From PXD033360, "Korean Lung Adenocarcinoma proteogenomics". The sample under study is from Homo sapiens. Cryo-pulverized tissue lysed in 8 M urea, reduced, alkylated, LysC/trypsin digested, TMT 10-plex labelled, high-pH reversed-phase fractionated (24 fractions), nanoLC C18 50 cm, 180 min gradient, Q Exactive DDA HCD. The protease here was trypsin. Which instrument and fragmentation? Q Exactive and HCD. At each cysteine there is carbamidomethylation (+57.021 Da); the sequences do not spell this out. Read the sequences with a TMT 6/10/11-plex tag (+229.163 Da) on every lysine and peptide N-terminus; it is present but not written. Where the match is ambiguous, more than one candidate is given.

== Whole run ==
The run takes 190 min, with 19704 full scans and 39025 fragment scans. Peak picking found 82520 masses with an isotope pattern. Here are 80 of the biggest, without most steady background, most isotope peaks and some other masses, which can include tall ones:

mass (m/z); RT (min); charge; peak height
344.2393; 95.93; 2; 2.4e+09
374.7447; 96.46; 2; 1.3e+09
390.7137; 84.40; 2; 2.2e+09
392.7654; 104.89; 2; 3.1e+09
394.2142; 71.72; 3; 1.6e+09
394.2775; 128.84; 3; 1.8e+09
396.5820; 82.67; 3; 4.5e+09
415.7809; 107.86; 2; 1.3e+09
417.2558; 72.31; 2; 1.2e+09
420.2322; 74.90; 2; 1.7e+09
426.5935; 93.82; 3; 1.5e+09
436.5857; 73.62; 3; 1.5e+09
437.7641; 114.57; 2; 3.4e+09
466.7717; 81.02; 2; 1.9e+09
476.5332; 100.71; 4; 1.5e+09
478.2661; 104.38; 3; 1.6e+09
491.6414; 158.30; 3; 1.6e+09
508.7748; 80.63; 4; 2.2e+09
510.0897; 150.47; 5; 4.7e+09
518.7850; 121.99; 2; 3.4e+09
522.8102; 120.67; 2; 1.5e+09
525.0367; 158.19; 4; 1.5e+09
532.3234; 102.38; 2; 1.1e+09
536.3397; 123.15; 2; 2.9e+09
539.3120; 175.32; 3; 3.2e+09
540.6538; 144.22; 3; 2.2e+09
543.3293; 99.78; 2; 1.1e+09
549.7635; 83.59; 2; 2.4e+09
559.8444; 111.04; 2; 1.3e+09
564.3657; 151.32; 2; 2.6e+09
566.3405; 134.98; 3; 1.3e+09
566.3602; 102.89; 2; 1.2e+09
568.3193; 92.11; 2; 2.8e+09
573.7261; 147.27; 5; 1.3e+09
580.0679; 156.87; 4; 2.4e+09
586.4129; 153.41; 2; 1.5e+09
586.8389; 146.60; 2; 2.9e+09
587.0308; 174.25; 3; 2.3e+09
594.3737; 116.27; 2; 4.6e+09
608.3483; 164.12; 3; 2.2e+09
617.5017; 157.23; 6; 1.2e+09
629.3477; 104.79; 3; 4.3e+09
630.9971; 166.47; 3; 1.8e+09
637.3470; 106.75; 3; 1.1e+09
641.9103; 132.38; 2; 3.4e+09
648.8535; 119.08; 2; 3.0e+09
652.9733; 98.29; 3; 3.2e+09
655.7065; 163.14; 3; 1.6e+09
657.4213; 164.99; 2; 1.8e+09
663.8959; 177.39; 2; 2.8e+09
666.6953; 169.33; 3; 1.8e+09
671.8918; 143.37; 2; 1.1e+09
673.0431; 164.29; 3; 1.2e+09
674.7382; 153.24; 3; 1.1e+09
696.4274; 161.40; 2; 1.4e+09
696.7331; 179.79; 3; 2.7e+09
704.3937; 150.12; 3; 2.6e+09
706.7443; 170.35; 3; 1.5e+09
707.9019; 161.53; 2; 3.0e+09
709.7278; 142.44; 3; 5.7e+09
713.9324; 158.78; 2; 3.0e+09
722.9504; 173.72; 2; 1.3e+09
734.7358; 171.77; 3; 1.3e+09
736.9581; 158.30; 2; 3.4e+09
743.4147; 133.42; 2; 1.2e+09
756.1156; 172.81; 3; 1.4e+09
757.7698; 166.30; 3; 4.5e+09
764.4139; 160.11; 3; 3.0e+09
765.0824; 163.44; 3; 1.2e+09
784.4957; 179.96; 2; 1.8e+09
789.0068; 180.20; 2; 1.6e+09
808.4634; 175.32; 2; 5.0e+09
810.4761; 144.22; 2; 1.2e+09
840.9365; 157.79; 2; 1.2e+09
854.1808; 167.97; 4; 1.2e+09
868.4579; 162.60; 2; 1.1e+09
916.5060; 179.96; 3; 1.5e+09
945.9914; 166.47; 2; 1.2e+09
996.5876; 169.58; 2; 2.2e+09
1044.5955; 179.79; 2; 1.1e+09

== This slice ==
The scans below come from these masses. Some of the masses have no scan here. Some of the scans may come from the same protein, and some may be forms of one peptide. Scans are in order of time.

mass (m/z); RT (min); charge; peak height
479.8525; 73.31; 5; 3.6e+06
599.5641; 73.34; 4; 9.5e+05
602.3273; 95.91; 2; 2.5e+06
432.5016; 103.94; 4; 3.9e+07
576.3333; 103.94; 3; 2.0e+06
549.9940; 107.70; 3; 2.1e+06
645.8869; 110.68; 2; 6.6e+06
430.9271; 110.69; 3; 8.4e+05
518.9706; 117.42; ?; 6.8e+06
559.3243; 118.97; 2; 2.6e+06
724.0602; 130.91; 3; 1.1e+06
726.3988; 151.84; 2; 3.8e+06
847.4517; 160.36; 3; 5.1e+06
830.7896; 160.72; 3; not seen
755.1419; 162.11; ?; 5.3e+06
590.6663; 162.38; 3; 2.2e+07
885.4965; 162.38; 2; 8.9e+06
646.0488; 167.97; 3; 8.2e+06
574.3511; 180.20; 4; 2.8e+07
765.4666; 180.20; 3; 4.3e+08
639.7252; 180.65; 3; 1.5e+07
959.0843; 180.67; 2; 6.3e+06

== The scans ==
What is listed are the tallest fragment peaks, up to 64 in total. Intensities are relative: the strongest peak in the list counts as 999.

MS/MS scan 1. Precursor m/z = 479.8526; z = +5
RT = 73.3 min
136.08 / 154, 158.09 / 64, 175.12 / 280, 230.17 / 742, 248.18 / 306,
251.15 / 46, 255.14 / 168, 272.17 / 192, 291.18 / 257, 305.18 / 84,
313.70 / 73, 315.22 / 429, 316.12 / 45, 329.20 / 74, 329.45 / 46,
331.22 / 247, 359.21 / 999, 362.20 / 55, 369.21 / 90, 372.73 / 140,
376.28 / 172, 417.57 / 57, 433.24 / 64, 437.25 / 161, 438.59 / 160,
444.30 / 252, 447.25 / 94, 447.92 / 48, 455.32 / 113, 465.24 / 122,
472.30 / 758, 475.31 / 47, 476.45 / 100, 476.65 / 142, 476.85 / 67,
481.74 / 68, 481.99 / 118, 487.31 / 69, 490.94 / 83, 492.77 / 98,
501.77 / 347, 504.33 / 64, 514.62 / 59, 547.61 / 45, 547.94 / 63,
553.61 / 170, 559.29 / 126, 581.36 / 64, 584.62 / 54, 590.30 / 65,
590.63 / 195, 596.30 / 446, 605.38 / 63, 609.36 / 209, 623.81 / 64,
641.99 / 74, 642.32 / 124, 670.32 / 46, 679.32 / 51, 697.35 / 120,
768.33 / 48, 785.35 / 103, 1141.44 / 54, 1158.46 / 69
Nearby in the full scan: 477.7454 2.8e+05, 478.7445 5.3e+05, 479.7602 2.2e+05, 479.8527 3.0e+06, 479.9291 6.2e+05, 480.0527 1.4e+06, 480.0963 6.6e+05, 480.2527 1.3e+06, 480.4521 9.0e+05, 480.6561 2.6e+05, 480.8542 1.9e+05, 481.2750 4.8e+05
Best candidate: EIHQQRQEDEEDKPR - 99%
Protein: Solute carrier family 38 member 10 (SLC38A10, Q9HBR0)
Interpreted peaks:
175.12: y1
272.17: y2
315.22: y3++
372.73: y4++
437.25: y5++
501.77: y6++
559.29: y7++
623.81: y8++
553.61: y11+++
596.30: y12+++
641.99: y13+++
359.21: b1
472.30: b2
609.36: b3
305.18: b3++
369.21: b4++
433.24: b5++
697.35: b9++
465.24: b9+++
158.09: y1-NH3
255.14: y2-NH3
492.77: y6-H2O++
679.32: y9-NH3++
331.22: a1
444.30: a2
581.36: a3
476.45: precursor-NH3^5
251.15: int(IH)
455.32: int(KP)
230.17: intact tag
476.65: precursor-NH3^5 isotope
476.85: precursor-NH3^5 2nd isotope
642.32: y13+++ isotope

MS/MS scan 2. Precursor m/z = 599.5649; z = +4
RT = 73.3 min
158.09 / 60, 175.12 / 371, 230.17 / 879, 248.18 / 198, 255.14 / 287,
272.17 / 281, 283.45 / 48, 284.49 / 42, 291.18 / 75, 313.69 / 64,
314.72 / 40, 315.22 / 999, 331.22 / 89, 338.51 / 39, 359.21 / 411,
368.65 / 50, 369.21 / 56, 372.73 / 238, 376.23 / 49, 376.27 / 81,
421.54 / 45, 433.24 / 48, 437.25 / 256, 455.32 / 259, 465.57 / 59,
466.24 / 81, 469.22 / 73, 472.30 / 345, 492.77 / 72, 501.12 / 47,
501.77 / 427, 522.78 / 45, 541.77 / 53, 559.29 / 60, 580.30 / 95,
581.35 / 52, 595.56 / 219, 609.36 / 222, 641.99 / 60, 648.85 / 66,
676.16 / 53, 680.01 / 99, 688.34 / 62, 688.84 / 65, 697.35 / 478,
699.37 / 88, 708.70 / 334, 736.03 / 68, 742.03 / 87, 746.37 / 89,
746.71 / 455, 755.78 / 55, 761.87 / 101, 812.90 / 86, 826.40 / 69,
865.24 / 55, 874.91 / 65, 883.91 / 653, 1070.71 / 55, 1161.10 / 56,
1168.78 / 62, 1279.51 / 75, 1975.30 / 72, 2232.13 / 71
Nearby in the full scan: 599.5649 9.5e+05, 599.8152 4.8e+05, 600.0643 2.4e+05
The same neutral mass as scan 1, at another charge and at about the same time. The peaks in common include that scan's y1, y2, y3++, y4++, y5++, y6++, y7++ and y13+++.
Best candidate: EIHQQRQEDEEDKPR - 99%
Protein: Solute carrier family 38 member 10 (SLC38A10, Q9HBR0)
Interpreted peaks:
175.12: y1
272.17: y2
315.22: y3++
372.73: y4++
437.25: y5++
501.77: y6++
559.29: y7++
641.99: y13+++
359.21: b1
472.30: b2
609.36: b3
369.21: b4++
433.24: b5++
697.35: b9++
761.87: b10++
826.40: b11++
883.91: b12++
708.70: b13+++
158.09: y1-NH3
255.14: y2-NH3
492.77: y6-H2O++
688.84: b9-NH3++
874.91: b12-H2O++
331.22: a1
455.32: int(KP)
230.17: intact tag

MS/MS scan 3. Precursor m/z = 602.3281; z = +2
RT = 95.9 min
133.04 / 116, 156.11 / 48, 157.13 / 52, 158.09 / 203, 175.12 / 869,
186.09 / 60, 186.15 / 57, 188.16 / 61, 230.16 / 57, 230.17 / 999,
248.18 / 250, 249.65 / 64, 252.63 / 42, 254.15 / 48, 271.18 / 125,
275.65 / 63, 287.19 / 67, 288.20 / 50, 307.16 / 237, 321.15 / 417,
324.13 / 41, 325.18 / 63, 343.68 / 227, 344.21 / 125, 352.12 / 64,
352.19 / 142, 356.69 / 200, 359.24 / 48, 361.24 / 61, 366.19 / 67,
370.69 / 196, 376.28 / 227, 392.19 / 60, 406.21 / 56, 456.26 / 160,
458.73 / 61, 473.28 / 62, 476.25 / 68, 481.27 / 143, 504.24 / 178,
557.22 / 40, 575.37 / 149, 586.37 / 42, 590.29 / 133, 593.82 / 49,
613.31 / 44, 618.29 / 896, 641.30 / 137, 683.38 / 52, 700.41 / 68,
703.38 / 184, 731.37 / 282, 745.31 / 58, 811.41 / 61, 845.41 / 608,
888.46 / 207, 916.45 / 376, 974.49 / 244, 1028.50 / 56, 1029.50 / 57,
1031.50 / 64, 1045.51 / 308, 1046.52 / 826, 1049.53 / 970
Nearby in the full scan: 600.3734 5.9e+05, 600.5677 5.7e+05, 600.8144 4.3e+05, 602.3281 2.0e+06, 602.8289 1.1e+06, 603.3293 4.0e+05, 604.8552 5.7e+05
Best candidate: GGCNINAIR - 99%
Protein: Ankyrin repeat domain-containing protein 17 (ANKRD17, O75179)
Interpreted peaks:
175.12: y1
288.20: y2
359.24: y3
473.28: y4
586.37: y5
700.41: y6
287.19: b1
344.21: b2
504.24: b3
618.29: b4
731.37: b5
845.41: b6
916.45: b7
158.09: y1-NH3
271.18: y2-NH3
456.26: y4-NH3
683.38: y6-NH3
476.25: a3
590.29: a4
703.38: a5
888.46: a7
593.82: precursor-NH3++
133.04: imm C(cam)
230.17: intact tag

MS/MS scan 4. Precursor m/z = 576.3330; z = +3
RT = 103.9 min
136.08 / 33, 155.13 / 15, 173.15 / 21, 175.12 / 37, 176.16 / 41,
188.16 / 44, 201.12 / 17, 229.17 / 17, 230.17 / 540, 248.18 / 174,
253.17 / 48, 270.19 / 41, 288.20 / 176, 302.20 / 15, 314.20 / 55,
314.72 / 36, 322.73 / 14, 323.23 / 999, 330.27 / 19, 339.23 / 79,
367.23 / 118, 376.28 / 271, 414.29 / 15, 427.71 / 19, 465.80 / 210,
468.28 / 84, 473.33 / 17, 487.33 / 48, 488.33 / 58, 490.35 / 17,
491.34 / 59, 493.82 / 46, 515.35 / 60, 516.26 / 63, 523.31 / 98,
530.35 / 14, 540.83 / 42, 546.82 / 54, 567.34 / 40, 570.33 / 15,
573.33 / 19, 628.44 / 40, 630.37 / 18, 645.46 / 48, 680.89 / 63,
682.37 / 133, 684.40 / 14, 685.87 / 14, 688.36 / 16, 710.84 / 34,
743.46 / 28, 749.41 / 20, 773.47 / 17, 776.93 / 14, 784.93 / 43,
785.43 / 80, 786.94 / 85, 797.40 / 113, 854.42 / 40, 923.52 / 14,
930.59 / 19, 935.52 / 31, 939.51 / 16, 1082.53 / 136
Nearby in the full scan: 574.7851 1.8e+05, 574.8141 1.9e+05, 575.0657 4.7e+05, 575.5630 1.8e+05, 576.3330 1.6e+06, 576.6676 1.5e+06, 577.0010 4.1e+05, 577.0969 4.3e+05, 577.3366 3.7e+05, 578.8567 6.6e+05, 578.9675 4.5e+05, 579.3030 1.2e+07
Best candidate: HTVDDGLDIRK - 99%
Protein: Cullin-associated NEDD8-dissociated protein 1 (CAND1, Q86VP6)
Interpreted peaks:
376.28: y1
645.46: y3
323.23: y3++
930.59: y6
465.80: y6++
523.31: y7++
630.37: y9++
680.89: y10++
367.23: b1
468.28: b2
567.34: b3
682.37: b4
797.40: b5
854.42: b6
427.71: b6++
1082.53: b8
515.35: y2-NH3
628.44: y3-NH3
314.72: y3-NH3++
743.46: y4-NH3
339.23: a1
570.33: precursor-H2O+++
201.12: int(TV)
270.19: int(IR)
230.17: intact tag

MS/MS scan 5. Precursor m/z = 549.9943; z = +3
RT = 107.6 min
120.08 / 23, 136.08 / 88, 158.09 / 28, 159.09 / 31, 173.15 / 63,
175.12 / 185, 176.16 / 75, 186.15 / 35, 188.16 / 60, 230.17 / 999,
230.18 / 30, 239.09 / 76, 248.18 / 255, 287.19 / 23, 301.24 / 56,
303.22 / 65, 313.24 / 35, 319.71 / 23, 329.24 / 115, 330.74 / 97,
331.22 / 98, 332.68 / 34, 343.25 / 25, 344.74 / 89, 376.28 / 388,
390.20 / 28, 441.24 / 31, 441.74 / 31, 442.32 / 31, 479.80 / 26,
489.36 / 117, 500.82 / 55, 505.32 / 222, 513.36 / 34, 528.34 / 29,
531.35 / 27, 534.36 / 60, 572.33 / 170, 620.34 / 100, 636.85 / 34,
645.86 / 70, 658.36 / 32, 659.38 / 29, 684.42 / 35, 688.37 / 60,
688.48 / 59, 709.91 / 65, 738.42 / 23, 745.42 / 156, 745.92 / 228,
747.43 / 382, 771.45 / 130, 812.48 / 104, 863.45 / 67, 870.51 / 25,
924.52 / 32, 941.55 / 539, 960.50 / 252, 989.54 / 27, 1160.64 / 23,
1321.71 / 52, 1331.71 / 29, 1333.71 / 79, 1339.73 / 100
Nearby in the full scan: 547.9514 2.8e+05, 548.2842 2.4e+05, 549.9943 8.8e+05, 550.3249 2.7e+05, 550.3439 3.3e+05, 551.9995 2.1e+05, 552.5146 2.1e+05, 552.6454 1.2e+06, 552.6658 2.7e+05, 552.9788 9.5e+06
Best candidate: TKPGWDEK - 99%
Protein: Transmembrane and coiled-coil domain-containing protein 4 (TMCO4, Q5TGY1)
Interpreted peaks:
376.28: y1
505.32: y2
620.34: y3
863.45: y5
960.50: y6
659.38: y7++
331.22: b1
688.48: b2
344.74: b2++
572.33: b6++
636.85: b7++
303.22: a1
159.09: imm W
230.17: intact tag

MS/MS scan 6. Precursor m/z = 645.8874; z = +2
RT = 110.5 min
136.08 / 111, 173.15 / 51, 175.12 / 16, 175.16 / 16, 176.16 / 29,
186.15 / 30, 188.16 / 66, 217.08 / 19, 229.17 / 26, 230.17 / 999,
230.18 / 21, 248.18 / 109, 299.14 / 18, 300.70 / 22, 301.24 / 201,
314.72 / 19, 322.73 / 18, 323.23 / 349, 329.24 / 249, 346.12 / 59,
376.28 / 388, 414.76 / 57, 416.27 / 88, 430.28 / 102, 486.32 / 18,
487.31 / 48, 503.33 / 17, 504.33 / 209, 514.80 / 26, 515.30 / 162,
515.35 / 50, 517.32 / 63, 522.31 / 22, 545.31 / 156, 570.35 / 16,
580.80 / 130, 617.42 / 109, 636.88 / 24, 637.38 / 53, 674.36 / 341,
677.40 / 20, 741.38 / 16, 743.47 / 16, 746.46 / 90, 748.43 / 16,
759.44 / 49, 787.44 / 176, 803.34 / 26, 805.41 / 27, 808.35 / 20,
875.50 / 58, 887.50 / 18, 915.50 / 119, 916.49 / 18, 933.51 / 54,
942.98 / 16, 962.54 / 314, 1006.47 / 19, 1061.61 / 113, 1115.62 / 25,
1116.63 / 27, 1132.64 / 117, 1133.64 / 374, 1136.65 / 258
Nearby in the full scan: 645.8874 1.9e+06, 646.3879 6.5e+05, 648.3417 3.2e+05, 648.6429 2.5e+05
Best candidate: VSEEIQK - 99%
Protein: Intermembrane lipid transfer protein VPS13C (VPS13C, Q709C8)
Interpreted peaks:
376.28: y1
504.33: y2
617.42: y3
746.46: y4
875.50: y5
962.54: y6
329.24: b1
416.27: b2
545.31: b3
674.36: b4
787.44: b5
915.50: b6
486.32: y2-H2O
487.31: y2-NH3
301.24: a1
517.32: a3
759.44: a5
887.50: a6
636.88: precursor-H2O++
637.38: precursor-NH3++
217.08: int(SE)
346.12: int(SEE)
230.17: intact tag

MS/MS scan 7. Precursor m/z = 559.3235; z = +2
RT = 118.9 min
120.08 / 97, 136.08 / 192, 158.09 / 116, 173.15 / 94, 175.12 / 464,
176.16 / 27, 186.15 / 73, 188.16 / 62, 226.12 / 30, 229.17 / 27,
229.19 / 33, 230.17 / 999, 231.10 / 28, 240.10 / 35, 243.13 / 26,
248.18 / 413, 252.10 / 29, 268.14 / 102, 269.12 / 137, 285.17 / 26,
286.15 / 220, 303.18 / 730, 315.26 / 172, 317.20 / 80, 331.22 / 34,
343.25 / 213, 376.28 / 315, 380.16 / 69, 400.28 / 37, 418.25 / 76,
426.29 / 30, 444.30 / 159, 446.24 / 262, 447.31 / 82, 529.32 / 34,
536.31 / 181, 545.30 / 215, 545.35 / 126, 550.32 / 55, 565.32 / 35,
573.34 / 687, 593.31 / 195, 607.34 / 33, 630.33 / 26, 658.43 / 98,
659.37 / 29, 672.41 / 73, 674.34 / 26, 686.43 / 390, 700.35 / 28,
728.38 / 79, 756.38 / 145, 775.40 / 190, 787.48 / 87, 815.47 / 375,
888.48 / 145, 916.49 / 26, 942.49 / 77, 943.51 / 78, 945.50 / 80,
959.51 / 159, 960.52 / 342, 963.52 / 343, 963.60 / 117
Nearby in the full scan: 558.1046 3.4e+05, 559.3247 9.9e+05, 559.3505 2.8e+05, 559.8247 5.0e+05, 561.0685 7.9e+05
Best candidate: LTELEQR - 99%
Protein: Ankyrin repeat domain-containing protein 17 (ANKRD17, O75179)
Interpreted peaks:
175.12: y1
303.18: y2
545.30: y4
674.34: y5
775.40: y6
343.25: b1
444.30: b2
573.34: b3
686.43: b4
815.47: b5
158.09: y1-NH3
285.17: y2-H2O
286.15: y2-NH3
426.29: b2-H2O
315.26: a1
545.35: a3
658.43: a4
787.48: a5
550.32: precursor-H2O++
231.10: int(TE)
243.13: int(EL)
230.17: intact tag

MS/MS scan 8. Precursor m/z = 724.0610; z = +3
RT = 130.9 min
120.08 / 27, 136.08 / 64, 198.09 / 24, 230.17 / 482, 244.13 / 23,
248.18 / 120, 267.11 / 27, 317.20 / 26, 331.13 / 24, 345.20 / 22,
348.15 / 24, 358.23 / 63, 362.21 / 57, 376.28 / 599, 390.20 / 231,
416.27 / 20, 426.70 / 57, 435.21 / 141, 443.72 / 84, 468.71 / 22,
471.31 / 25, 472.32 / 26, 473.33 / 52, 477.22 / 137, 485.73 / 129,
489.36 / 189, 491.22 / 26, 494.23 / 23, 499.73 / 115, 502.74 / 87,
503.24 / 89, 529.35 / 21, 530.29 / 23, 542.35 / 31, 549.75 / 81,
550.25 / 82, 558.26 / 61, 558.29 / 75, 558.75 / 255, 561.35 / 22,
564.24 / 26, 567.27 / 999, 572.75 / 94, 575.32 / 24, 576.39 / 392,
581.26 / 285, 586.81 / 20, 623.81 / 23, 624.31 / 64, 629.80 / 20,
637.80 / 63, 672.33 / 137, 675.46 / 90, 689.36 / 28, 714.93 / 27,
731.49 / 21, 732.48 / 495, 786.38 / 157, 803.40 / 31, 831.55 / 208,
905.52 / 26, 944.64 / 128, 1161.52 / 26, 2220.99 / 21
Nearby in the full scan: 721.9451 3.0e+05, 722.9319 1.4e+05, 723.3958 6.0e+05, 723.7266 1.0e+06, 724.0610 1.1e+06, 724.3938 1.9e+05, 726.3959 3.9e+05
Best candidate: CPANNM(ox)EYLVGVSIK with an M+1 precursor - 90%
Protein: Intermembrane lipid transfer protein VPS13C (VPS13C, Q709C8)
Interpreted peaks:
376.28: y1
489.36: y2
576.39: y3
675.46: y4
732.48: y5
831.55: y6
944.64: y7
390.20: b1
558.29: b3
672.33: b4
786.38: b5
358.23: y5-NH3++
1161.52: b8-CH4SO
362.21: a1
530.29: a3
244.13: int(GVS)
136.08: imm Y
230.17: intact tag

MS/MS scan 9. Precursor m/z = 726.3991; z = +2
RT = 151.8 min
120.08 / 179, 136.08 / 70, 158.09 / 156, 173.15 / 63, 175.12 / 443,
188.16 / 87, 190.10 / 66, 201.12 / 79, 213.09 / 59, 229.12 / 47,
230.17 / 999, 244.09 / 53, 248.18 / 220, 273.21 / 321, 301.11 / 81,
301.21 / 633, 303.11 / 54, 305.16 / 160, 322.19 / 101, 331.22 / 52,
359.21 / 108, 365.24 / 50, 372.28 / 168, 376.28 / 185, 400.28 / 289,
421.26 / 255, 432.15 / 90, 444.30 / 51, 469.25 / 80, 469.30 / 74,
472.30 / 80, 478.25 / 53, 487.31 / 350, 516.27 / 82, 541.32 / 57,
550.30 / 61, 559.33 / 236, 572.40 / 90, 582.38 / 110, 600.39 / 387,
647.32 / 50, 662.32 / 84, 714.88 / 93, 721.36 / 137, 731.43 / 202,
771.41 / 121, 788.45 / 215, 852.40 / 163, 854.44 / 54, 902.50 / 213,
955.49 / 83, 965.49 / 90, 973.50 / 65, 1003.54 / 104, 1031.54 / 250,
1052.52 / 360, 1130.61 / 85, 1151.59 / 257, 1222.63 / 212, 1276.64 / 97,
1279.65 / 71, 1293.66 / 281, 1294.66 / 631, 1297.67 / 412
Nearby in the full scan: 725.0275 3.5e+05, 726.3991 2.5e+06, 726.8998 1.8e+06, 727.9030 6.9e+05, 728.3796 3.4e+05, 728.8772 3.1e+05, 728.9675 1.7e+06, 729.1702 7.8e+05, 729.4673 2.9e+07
Best candidate: AVSIMGNEVFR - 99%
Protein: Intermembrane lipid transfer protein VPS13C (VPS13C, Q709C8)
Interpreted peaks:
175.12: y1
322.19: y2
421.26: y3
550.30: y4
721.36: y6
852.40: y7
965.49: y8
1052.52: y9
1151.59: y10
301.21: b1
400.28: b2
487.31: b3
600.39: b4
731.43: b5
788.45: b6
902.50: b7
1031.54: b8
1130.61: b9
158.09: y1-NH3
305.16: y2-NH3
647.32: y5-NH3
469.30: b3-H2O
582.38: b4-H2O
273.21: a1
372.28: a2
572.40: a4
1003.54: a8
201.12: int(SI)
229.12: int(EV)
244.09: int(NE)
301.11: int(GNE)
303.11: int(MGN)
432.15: int(MGNE)
120.08: imm F
230.17: intact tag

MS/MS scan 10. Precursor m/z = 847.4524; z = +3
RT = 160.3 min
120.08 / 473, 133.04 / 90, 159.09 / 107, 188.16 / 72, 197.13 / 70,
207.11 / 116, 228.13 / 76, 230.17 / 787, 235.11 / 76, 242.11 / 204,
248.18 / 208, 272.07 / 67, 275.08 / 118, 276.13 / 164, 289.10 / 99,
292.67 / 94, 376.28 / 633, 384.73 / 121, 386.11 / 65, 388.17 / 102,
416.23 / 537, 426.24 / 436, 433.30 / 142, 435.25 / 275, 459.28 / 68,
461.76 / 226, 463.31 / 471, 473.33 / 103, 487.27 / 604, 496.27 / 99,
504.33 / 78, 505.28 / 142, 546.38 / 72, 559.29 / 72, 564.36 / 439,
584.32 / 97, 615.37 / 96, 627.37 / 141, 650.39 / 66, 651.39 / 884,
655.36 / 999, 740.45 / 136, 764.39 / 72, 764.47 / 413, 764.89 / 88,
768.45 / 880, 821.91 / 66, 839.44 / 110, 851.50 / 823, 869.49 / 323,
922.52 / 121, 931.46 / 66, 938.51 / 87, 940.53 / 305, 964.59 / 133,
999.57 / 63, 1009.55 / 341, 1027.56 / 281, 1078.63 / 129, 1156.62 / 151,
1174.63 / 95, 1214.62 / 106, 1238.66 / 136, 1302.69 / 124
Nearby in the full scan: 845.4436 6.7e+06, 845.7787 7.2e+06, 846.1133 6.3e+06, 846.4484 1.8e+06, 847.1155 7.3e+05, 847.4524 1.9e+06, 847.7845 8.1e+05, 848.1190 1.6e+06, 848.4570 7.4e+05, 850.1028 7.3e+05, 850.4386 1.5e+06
Best candidate: ADAPALTASFQCNLSLSTSK - 99%
Protein: Intermembrane lipid transfer protein VPS13C (VPS13C, Q709C8)
Interpreted peaks:
376.28: y1
463.31: y2
564.36: y3
651.39: y4
764.47: y5
851.50: y6
964.59: y7
1078.63: y8
1238.66: y9
416.23: b2
487.27: b3
584.32: b4
655.36: b5
768.45: b6
869.49: b7
940.53: b8
1027.56: b9
1174.63: b10
1302.69: b11
922.52: b8-H2O
1009.55: b9-H2O
1156.62: b10-H2O
459.28: a3
627.37: a5
740.45: a6
999.57: a9
207.11: int(SF-CO)
228.13: int(NL)
235.11: int(SF)
275.08: int(CN)
276.13: int(FQ)
289.10: int(QC)
388.17: int(CNL)
120.08: imm F
133.04: imm C(cam)
230.17: intact tag

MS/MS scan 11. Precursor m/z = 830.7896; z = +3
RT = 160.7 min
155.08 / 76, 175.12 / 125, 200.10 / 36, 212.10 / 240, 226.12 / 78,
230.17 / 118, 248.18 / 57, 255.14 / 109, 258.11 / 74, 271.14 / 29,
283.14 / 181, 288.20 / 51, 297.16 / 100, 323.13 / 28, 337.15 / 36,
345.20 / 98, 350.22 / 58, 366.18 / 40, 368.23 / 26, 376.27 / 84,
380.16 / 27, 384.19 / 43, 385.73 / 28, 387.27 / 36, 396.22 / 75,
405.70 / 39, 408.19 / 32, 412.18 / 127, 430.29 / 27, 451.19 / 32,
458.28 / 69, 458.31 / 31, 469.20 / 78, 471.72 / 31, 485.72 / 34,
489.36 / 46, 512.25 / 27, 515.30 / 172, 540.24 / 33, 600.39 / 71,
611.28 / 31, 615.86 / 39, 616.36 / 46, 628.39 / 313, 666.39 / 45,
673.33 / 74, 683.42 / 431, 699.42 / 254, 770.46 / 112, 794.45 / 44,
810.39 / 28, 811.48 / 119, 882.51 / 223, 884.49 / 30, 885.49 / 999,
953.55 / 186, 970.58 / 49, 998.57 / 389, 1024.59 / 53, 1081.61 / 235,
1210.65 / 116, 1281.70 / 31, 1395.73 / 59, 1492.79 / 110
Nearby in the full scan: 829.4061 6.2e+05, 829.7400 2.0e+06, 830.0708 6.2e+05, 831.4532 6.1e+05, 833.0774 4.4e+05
Best candidate: DLGLAADLPGGAEGAAAQPQAVLR - 99%
Protein: Solute carrier family 38 member 10 (SLC38A10, Q9HBR0)
Interpreted peaks:
175.12: y1
288.20: y2
387.27: y3
458.31: y4
683.42: y6
811.48: y7
882.51: y8
953.55: y9
1024.59: y10
1081.61: y11
1210.65: y12
1281.70: y13
1395.73: y15
1492.79: y16
345.20: b1
458.28: b2
515.30: b3
628.39: b4
699.42: b5
770.46: b6
885.49: b7
998.57: b8
666.39: y6-NH3
794.45: y7-NH3
430.29: a2
600.39: a4
970.58: a8
155.08: int(PG)
200.10: int(AQ)
212.10: int(PGG)
226.12: int(QP)
258.11: int(AAD)
271.14: int(AAQ)
283.14: int(PGGA)
297.16: int(AQP)
396.22: int(PQAV)
412.18: int(PGGAE)
469.20: int(PGGAEG)
230.17: intact tag

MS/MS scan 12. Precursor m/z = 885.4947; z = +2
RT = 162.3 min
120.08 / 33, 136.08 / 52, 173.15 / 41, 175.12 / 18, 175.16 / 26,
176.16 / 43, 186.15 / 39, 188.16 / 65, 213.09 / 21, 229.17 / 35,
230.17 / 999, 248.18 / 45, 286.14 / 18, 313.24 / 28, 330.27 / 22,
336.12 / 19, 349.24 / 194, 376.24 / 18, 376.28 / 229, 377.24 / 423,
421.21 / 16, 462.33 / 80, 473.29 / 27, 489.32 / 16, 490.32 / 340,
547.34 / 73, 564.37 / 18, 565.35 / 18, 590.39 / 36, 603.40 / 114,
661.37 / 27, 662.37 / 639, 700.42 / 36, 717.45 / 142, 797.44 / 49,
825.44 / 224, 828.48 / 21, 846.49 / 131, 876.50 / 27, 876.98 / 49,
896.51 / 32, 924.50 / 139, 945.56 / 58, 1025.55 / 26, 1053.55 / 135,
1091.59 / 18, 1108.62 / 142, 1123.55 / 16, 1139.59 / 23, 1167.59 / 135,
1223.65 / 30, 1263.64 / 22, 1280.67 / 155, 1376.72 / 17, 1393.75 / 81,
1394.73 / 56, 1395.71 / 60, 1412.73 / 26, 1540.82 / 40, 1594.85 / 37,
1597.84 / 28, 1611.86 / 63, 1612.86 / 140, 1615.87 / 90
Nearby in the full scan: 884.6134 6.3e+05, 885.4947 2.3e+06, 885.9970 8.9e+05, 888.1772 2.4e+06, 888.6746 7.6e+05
Best candidate: FLGDYVENLNK - 99%
Protein: Intermembrane lipid transfer protein VPS13C (VPS13C, Q709C8)
Interpreted peaks:
376.28: y1
603.40: y3
717.45: y4
846.49: y5
945.56: y6
1108.62: y7
1223.65: y8
1393.75: y10
377.24: b1
490.32: b2
547.34: b3
662.37: b4
825.44: b5
924.50: b6
1053.55: b7
1167.59: b8
1280.67: b9
473.29: y2-NH3
700.42: y4-NH3
828.48: y5-H2O
1091.59: y7-NH3
1263.64: b9-NH3
349.24: a1
462.33: a2
797.44: a5
896.51: a6
1025.55: a7
1139.59: a8
876.50: precursor-H2O++
876.98: precursor-NH3++
286.14: int(LGD)
336.12: int(GDY)
120.08: imm F
136.08: imm Y
230.17: intact tag

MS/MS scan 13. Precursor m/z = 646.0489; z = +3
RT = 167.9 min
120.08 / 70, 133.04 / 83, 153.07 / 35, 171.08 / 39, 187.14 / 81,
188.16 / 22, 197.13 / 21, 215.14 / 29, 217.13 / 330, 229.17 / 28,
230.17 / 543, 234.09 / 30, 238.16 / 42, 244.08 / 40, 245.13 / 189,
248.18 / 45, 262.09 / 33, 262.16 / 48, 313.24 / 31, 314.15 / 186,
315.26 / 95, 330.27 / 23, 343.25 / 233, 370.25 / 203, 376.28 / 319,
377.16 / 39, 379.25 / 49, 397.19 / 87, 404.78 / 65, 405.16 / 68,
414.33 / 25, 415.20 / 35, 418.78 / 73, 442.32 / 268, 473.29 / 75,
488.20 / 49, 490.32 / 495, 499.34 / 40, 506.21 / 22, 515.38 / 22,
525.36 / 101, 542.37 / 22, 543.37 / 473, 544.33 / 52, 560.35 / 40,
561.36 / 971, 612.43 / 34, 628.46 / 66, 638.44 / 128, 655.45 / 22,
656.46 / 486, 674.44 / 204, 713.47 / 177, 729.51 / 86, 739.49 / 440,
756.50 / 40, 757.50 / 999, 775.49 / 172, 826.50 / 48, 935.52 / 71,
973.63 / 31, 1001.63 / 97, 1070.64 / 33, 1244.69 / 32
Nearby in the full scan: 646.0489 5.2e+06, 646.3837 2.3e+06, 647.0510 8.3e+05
Best candidate: IVTLTPFCTIANK - 99%
Protein: Intermembrane lipid transfer protein VPS13C (VPS13C, Q709C8)
Interpreted peaks:
376.28: y1
490.32: y2
561.36: y3
674.44: y4
775.49: y5
935.52: y6
343.25: b1
442.32: b2
543.37: b3
656.46: b4
757.50: b5
1001.63: b7
473.29: y2-NH3
544.33: y3-NH3
525.36: b3-H2O
638.44: b4-H2O
739.49: b5-H2O
1244.69: b9-H2O
315.26: a1
414.33: a2
515.38: a3
628.46: a4
729.51: a5
973.63: a7
187.14: int(TL-CO)
197.13: int(TL-H2O)
215.14: int(TL)
217.13: int(PF-CO)
234.09: int(CT-CO)
244.08: int(CT-H2O)
245.13: int(PF)
262.09: int(CT)
405.16: int(PFC)
506.21: int(TPFC)
120.08: imm F
133.04: imm C(cam)
230.17: intact tag

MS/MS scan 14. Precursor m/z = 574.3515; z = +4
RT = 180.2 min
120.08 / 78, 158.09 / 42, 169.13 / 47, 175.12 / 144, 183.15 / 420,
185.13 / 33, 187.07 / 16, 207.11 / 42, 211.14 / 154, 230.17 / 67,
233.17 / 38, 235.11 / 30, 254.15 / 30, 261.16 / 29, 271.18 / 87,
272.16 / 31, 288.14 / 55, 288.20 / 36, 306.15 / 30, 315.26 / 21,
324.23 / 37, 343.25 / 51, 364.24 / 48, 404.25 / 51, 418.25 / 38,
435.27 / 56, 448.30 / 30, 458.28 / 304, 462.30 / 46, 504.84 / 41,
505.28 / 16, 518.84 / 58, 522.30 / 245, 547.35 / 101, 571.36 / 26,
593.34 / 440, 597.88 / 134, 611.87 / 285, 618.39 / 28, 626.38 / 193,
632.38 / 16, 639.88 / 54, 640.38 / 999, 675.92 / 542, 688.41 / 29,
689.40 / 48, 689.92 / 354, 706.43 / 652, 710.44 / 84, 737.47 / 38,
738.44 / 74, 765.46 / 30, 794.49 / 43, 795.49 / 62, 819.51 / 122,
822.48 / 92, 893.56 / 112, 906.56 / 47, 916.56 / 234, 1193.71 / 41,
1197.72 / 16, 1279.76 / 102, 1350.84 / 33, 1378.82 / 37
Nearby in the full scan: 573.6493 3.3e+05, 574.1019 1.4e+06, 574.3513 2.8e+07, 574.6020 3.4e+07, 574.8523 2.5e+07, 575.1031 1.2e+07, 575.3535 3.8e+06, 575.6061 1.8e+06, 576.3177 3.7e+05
Best candidate: IDLRPVLGEGVPILASFLR - 99%
Protein: Cullin-associated NEDD8-dissociated protein 1 (CAND1, Q86VP6)
Interpreted peaks:
175.12: y1
288.20: y2
435.27: y3
522.30: y4
593.34: y5
706.43: y6
819.51: y7
916.56: y8
343.25: b1
458.28: b2
571.36: b3
364.24: b4++
462.30: b6++
518.84: b7++
547.35: b8++
611.87: b9++
1279.76: b10
640.38: b10++
1378.82: b11
689.92: b11++
738.44: b12++
158.09: y1-NH3
271.18: y2-NH3
418.25: y3-NH3
505.28: y4-NH3
688.41: y6-H2O
689.40: y6-NH3
710.44: b4-NH3
404.25: b5-NH3++
906.56: b6-NH3
315.26: a1
1350.84: a11
765.46: precursor+++
183.15: int(PI-CO)
185.13: int(LA)
187.07: int(GE)
207.11: int(SF-CO)
211.14: int(PI)
233.17: int(FL-CO)
235.11: int(SF)
254.15: int(GVP)
261.16: int(FL)
272.16: int(LAS)
288.14: int(ASF-H2O)
306.15: int(ASF)
324.23: int(PIL)
120.08: imm F
230.17: intact tag

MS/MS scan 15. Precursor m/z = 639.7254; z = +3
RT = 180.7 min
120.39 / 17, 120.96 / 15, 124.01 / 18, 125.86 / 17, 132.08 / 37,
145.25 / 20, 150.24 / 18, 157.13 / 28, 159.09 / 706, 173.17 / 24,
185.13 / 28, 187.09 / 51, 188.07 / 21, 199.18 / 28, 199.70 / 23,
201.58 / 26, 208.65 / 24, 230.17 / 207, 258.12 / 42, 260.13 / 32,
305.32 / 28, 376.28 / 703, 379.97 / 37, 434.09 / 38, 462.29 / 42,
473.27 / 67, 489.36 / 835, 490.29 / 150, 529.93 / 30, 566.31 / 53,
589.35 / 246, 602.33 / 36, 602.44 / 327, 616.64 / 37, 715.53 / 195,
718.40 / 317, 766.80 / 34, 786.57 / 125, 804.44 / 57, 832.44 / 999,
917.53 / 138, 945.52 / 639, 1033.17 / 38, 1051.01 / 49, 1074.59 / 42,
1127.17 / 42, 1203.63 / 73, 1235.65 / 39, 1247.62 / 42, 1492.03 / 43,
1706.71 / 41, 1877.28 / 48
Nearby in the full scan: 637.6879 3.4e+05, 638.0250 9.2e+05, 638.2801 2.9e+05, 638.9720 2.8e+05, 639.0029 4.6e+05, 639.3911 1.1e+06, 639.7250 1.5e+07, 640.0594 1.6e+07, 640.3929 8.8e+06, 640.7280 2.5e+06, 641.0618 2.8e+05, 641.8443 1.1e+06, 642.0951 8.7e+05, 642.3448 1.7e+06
Best candidate: PYVENIWALLLK - 99%
Protein: Cullin-associated NEDD8-dissociated protein 1 (CAND1, Q86VP6)
Interpreted peaks:
376.28: y1
489.36: y2
602.44: y3
715.53: y4
786.57: y5
490.29: b2
589.35: b3
718.40: b4
832.44: b5
945.52: b6
462.29: a2
804.44: a5
917.53: a6
157.13: int(AL-CO)
185.13: int(AL)
258.12: int(WA)
159.09: imm W
230.17: intact tag

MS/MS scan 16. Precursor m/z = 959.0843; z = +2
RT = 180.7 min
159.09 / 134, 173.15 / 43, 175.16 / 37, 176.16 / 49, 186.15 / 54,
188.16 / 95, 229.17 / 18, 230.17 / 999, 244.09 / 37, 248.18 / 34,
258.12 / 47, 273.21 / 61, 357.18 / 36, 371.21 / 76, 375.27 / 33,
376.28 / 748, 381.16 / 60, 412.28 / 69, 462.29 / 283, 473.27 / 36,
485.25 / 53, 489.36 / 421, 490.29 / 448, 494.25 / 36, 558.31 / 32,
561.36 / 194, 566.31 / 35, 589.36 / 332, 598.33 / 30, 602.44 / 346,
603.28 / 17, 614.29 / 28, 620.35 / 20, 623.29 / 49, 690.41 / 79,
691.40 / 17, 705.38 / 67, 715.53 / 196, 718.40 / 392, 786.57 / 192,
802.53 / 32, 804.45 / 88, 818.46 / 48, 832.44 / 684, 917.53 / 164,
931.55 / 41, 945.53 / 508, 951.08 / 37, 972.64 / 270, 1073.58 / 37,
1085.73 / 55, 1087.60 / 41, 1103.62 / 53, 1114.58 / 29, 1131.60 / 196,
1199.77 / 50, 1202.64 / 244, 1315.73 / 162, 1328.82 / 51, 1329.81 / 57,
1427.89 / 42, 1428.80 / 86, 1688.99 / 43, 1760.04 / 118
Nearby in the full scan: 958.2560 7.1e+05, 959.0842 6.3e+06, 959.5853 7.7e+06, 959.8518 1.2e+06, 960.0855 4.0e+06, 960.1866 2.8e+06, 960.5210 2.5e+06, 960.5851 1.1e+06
The same neutral mass as scan 15, at another charge and at about the same time. Shared peaks include scan 15's b4, b5, b6, y1, y2, y3, y4 and y5.
Best candidate: PYVENIWALLLK - 99%
Protein: Cullin-associated NEDD8-dissociated protein 1 (CAND1, Q86VP6)
Interpreted peaks:
376.28: y1
489.36: y2
602.44: y3
715.53: y4
786.57: y5
972.64: y6
1085.73: y7
1199.77: y8
1328.82: y9
1427.89: y10
490.29: b2
589.36: b3
718.40: b4
832.44: b5
945.53: b6
1131.60: b7
1202.64: b8
1315.73: b9
1428.80: b10
1114.58: b7-NH3
462.29: a2
561.36: a3
690.41: a4
804.45: a5
917.53: a6
1103.62: a7
244.09: int(EN)
258.12: int(WA)
357.18: int(ENI)
371.21: int(IWA)
485.25: int(NIWA)
159.09: imm W
230.17: intact tag
1329.81: y9 isotope

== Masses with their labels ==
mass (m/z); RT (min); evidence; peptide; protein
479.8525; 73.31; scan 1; EIHQQRQEDEEDKPR; SLC38A10
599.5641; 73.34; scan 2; EIHQQRQEDEEDKPR; SLC38A10
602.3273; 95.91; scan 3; GGCNINAIR; ANKRD17
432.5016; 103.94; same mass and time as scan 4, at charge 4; HTVDDGLDIRK; CAND1
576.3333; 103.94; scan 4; HTVDDGLDIRK; CAND1
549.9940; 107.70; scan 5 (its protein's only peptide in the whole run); TKPGWDEK; TMCO4 (rests on one peptide)
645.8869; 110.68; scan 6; VSEEIQK; VPS13C
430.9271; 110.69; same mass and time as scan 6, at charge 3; VSEEIQK; VPS13C
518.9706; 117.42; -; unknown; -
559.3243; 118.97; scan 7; LTELEQR; ANKRD17
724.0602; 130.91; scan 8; CPANNM(ox)EYLVGVSIK with an M+1 precursor; VPS13C
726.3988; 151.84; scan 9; AVSIMGNEVFR; VPS13C
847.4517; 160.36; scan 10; ADAPALTASFQCNLSLSTSK; VPS13C
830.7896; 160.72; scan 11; DLGLAADLPGGAEGAAAQPQAVLR; SLC38A10
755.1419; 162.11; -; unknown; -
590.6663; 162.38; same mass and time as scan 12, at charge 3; FLGDYVENLNK; VPS13C
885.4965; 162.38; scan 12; FLGDYVENLNK; VPS13C
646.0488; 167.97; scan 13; IVTLTPFCTIANK; VPS13C
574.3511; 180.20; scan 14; IDLRPVLGEGVPILASFLR; CAND1
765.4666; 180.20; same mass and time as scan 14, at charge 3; IDLRPVLGEGVPILASFLR; CAND1
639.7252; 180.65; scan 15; PYVENIWALLLK; CAND1
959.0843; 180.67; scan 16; PYVENIWALLLK; CAND1

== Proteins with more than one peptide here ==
- Scans 1, 2 and 11: 2 peptides of Solute carrier family 38 member 10 (SLC38A10, Q9HBR0). These scans cover residues 732-746 and 934-957 of its 1119 residues.
- Scans 3 and 7: 2 peptides of Ankyrin repeat domain-containing protein 17 (ANKRD17, O75179). These scans cover residues 815-821 and 1744-1752 of its 2603 residues.
- Scans 4, 14, 15 and 16: 3 peptides of Cullin-associated NEDD8-dissociated protein 1 (CAND1, Q86VP6). These scans cover residues 642-660, 927-938 and 1073-1083 of its 1230 residues.
- Scans 6, 8, 9, 10, 12 and 13: 6 peptides of Intermembrane lipid transfer protein VPS13C (VPS13C, Q709C8). These scans cover residues 14-24, 421-427, 1146-1156, 2123-2142, 2842-2856 and 2865-2877 of its 3753 residues.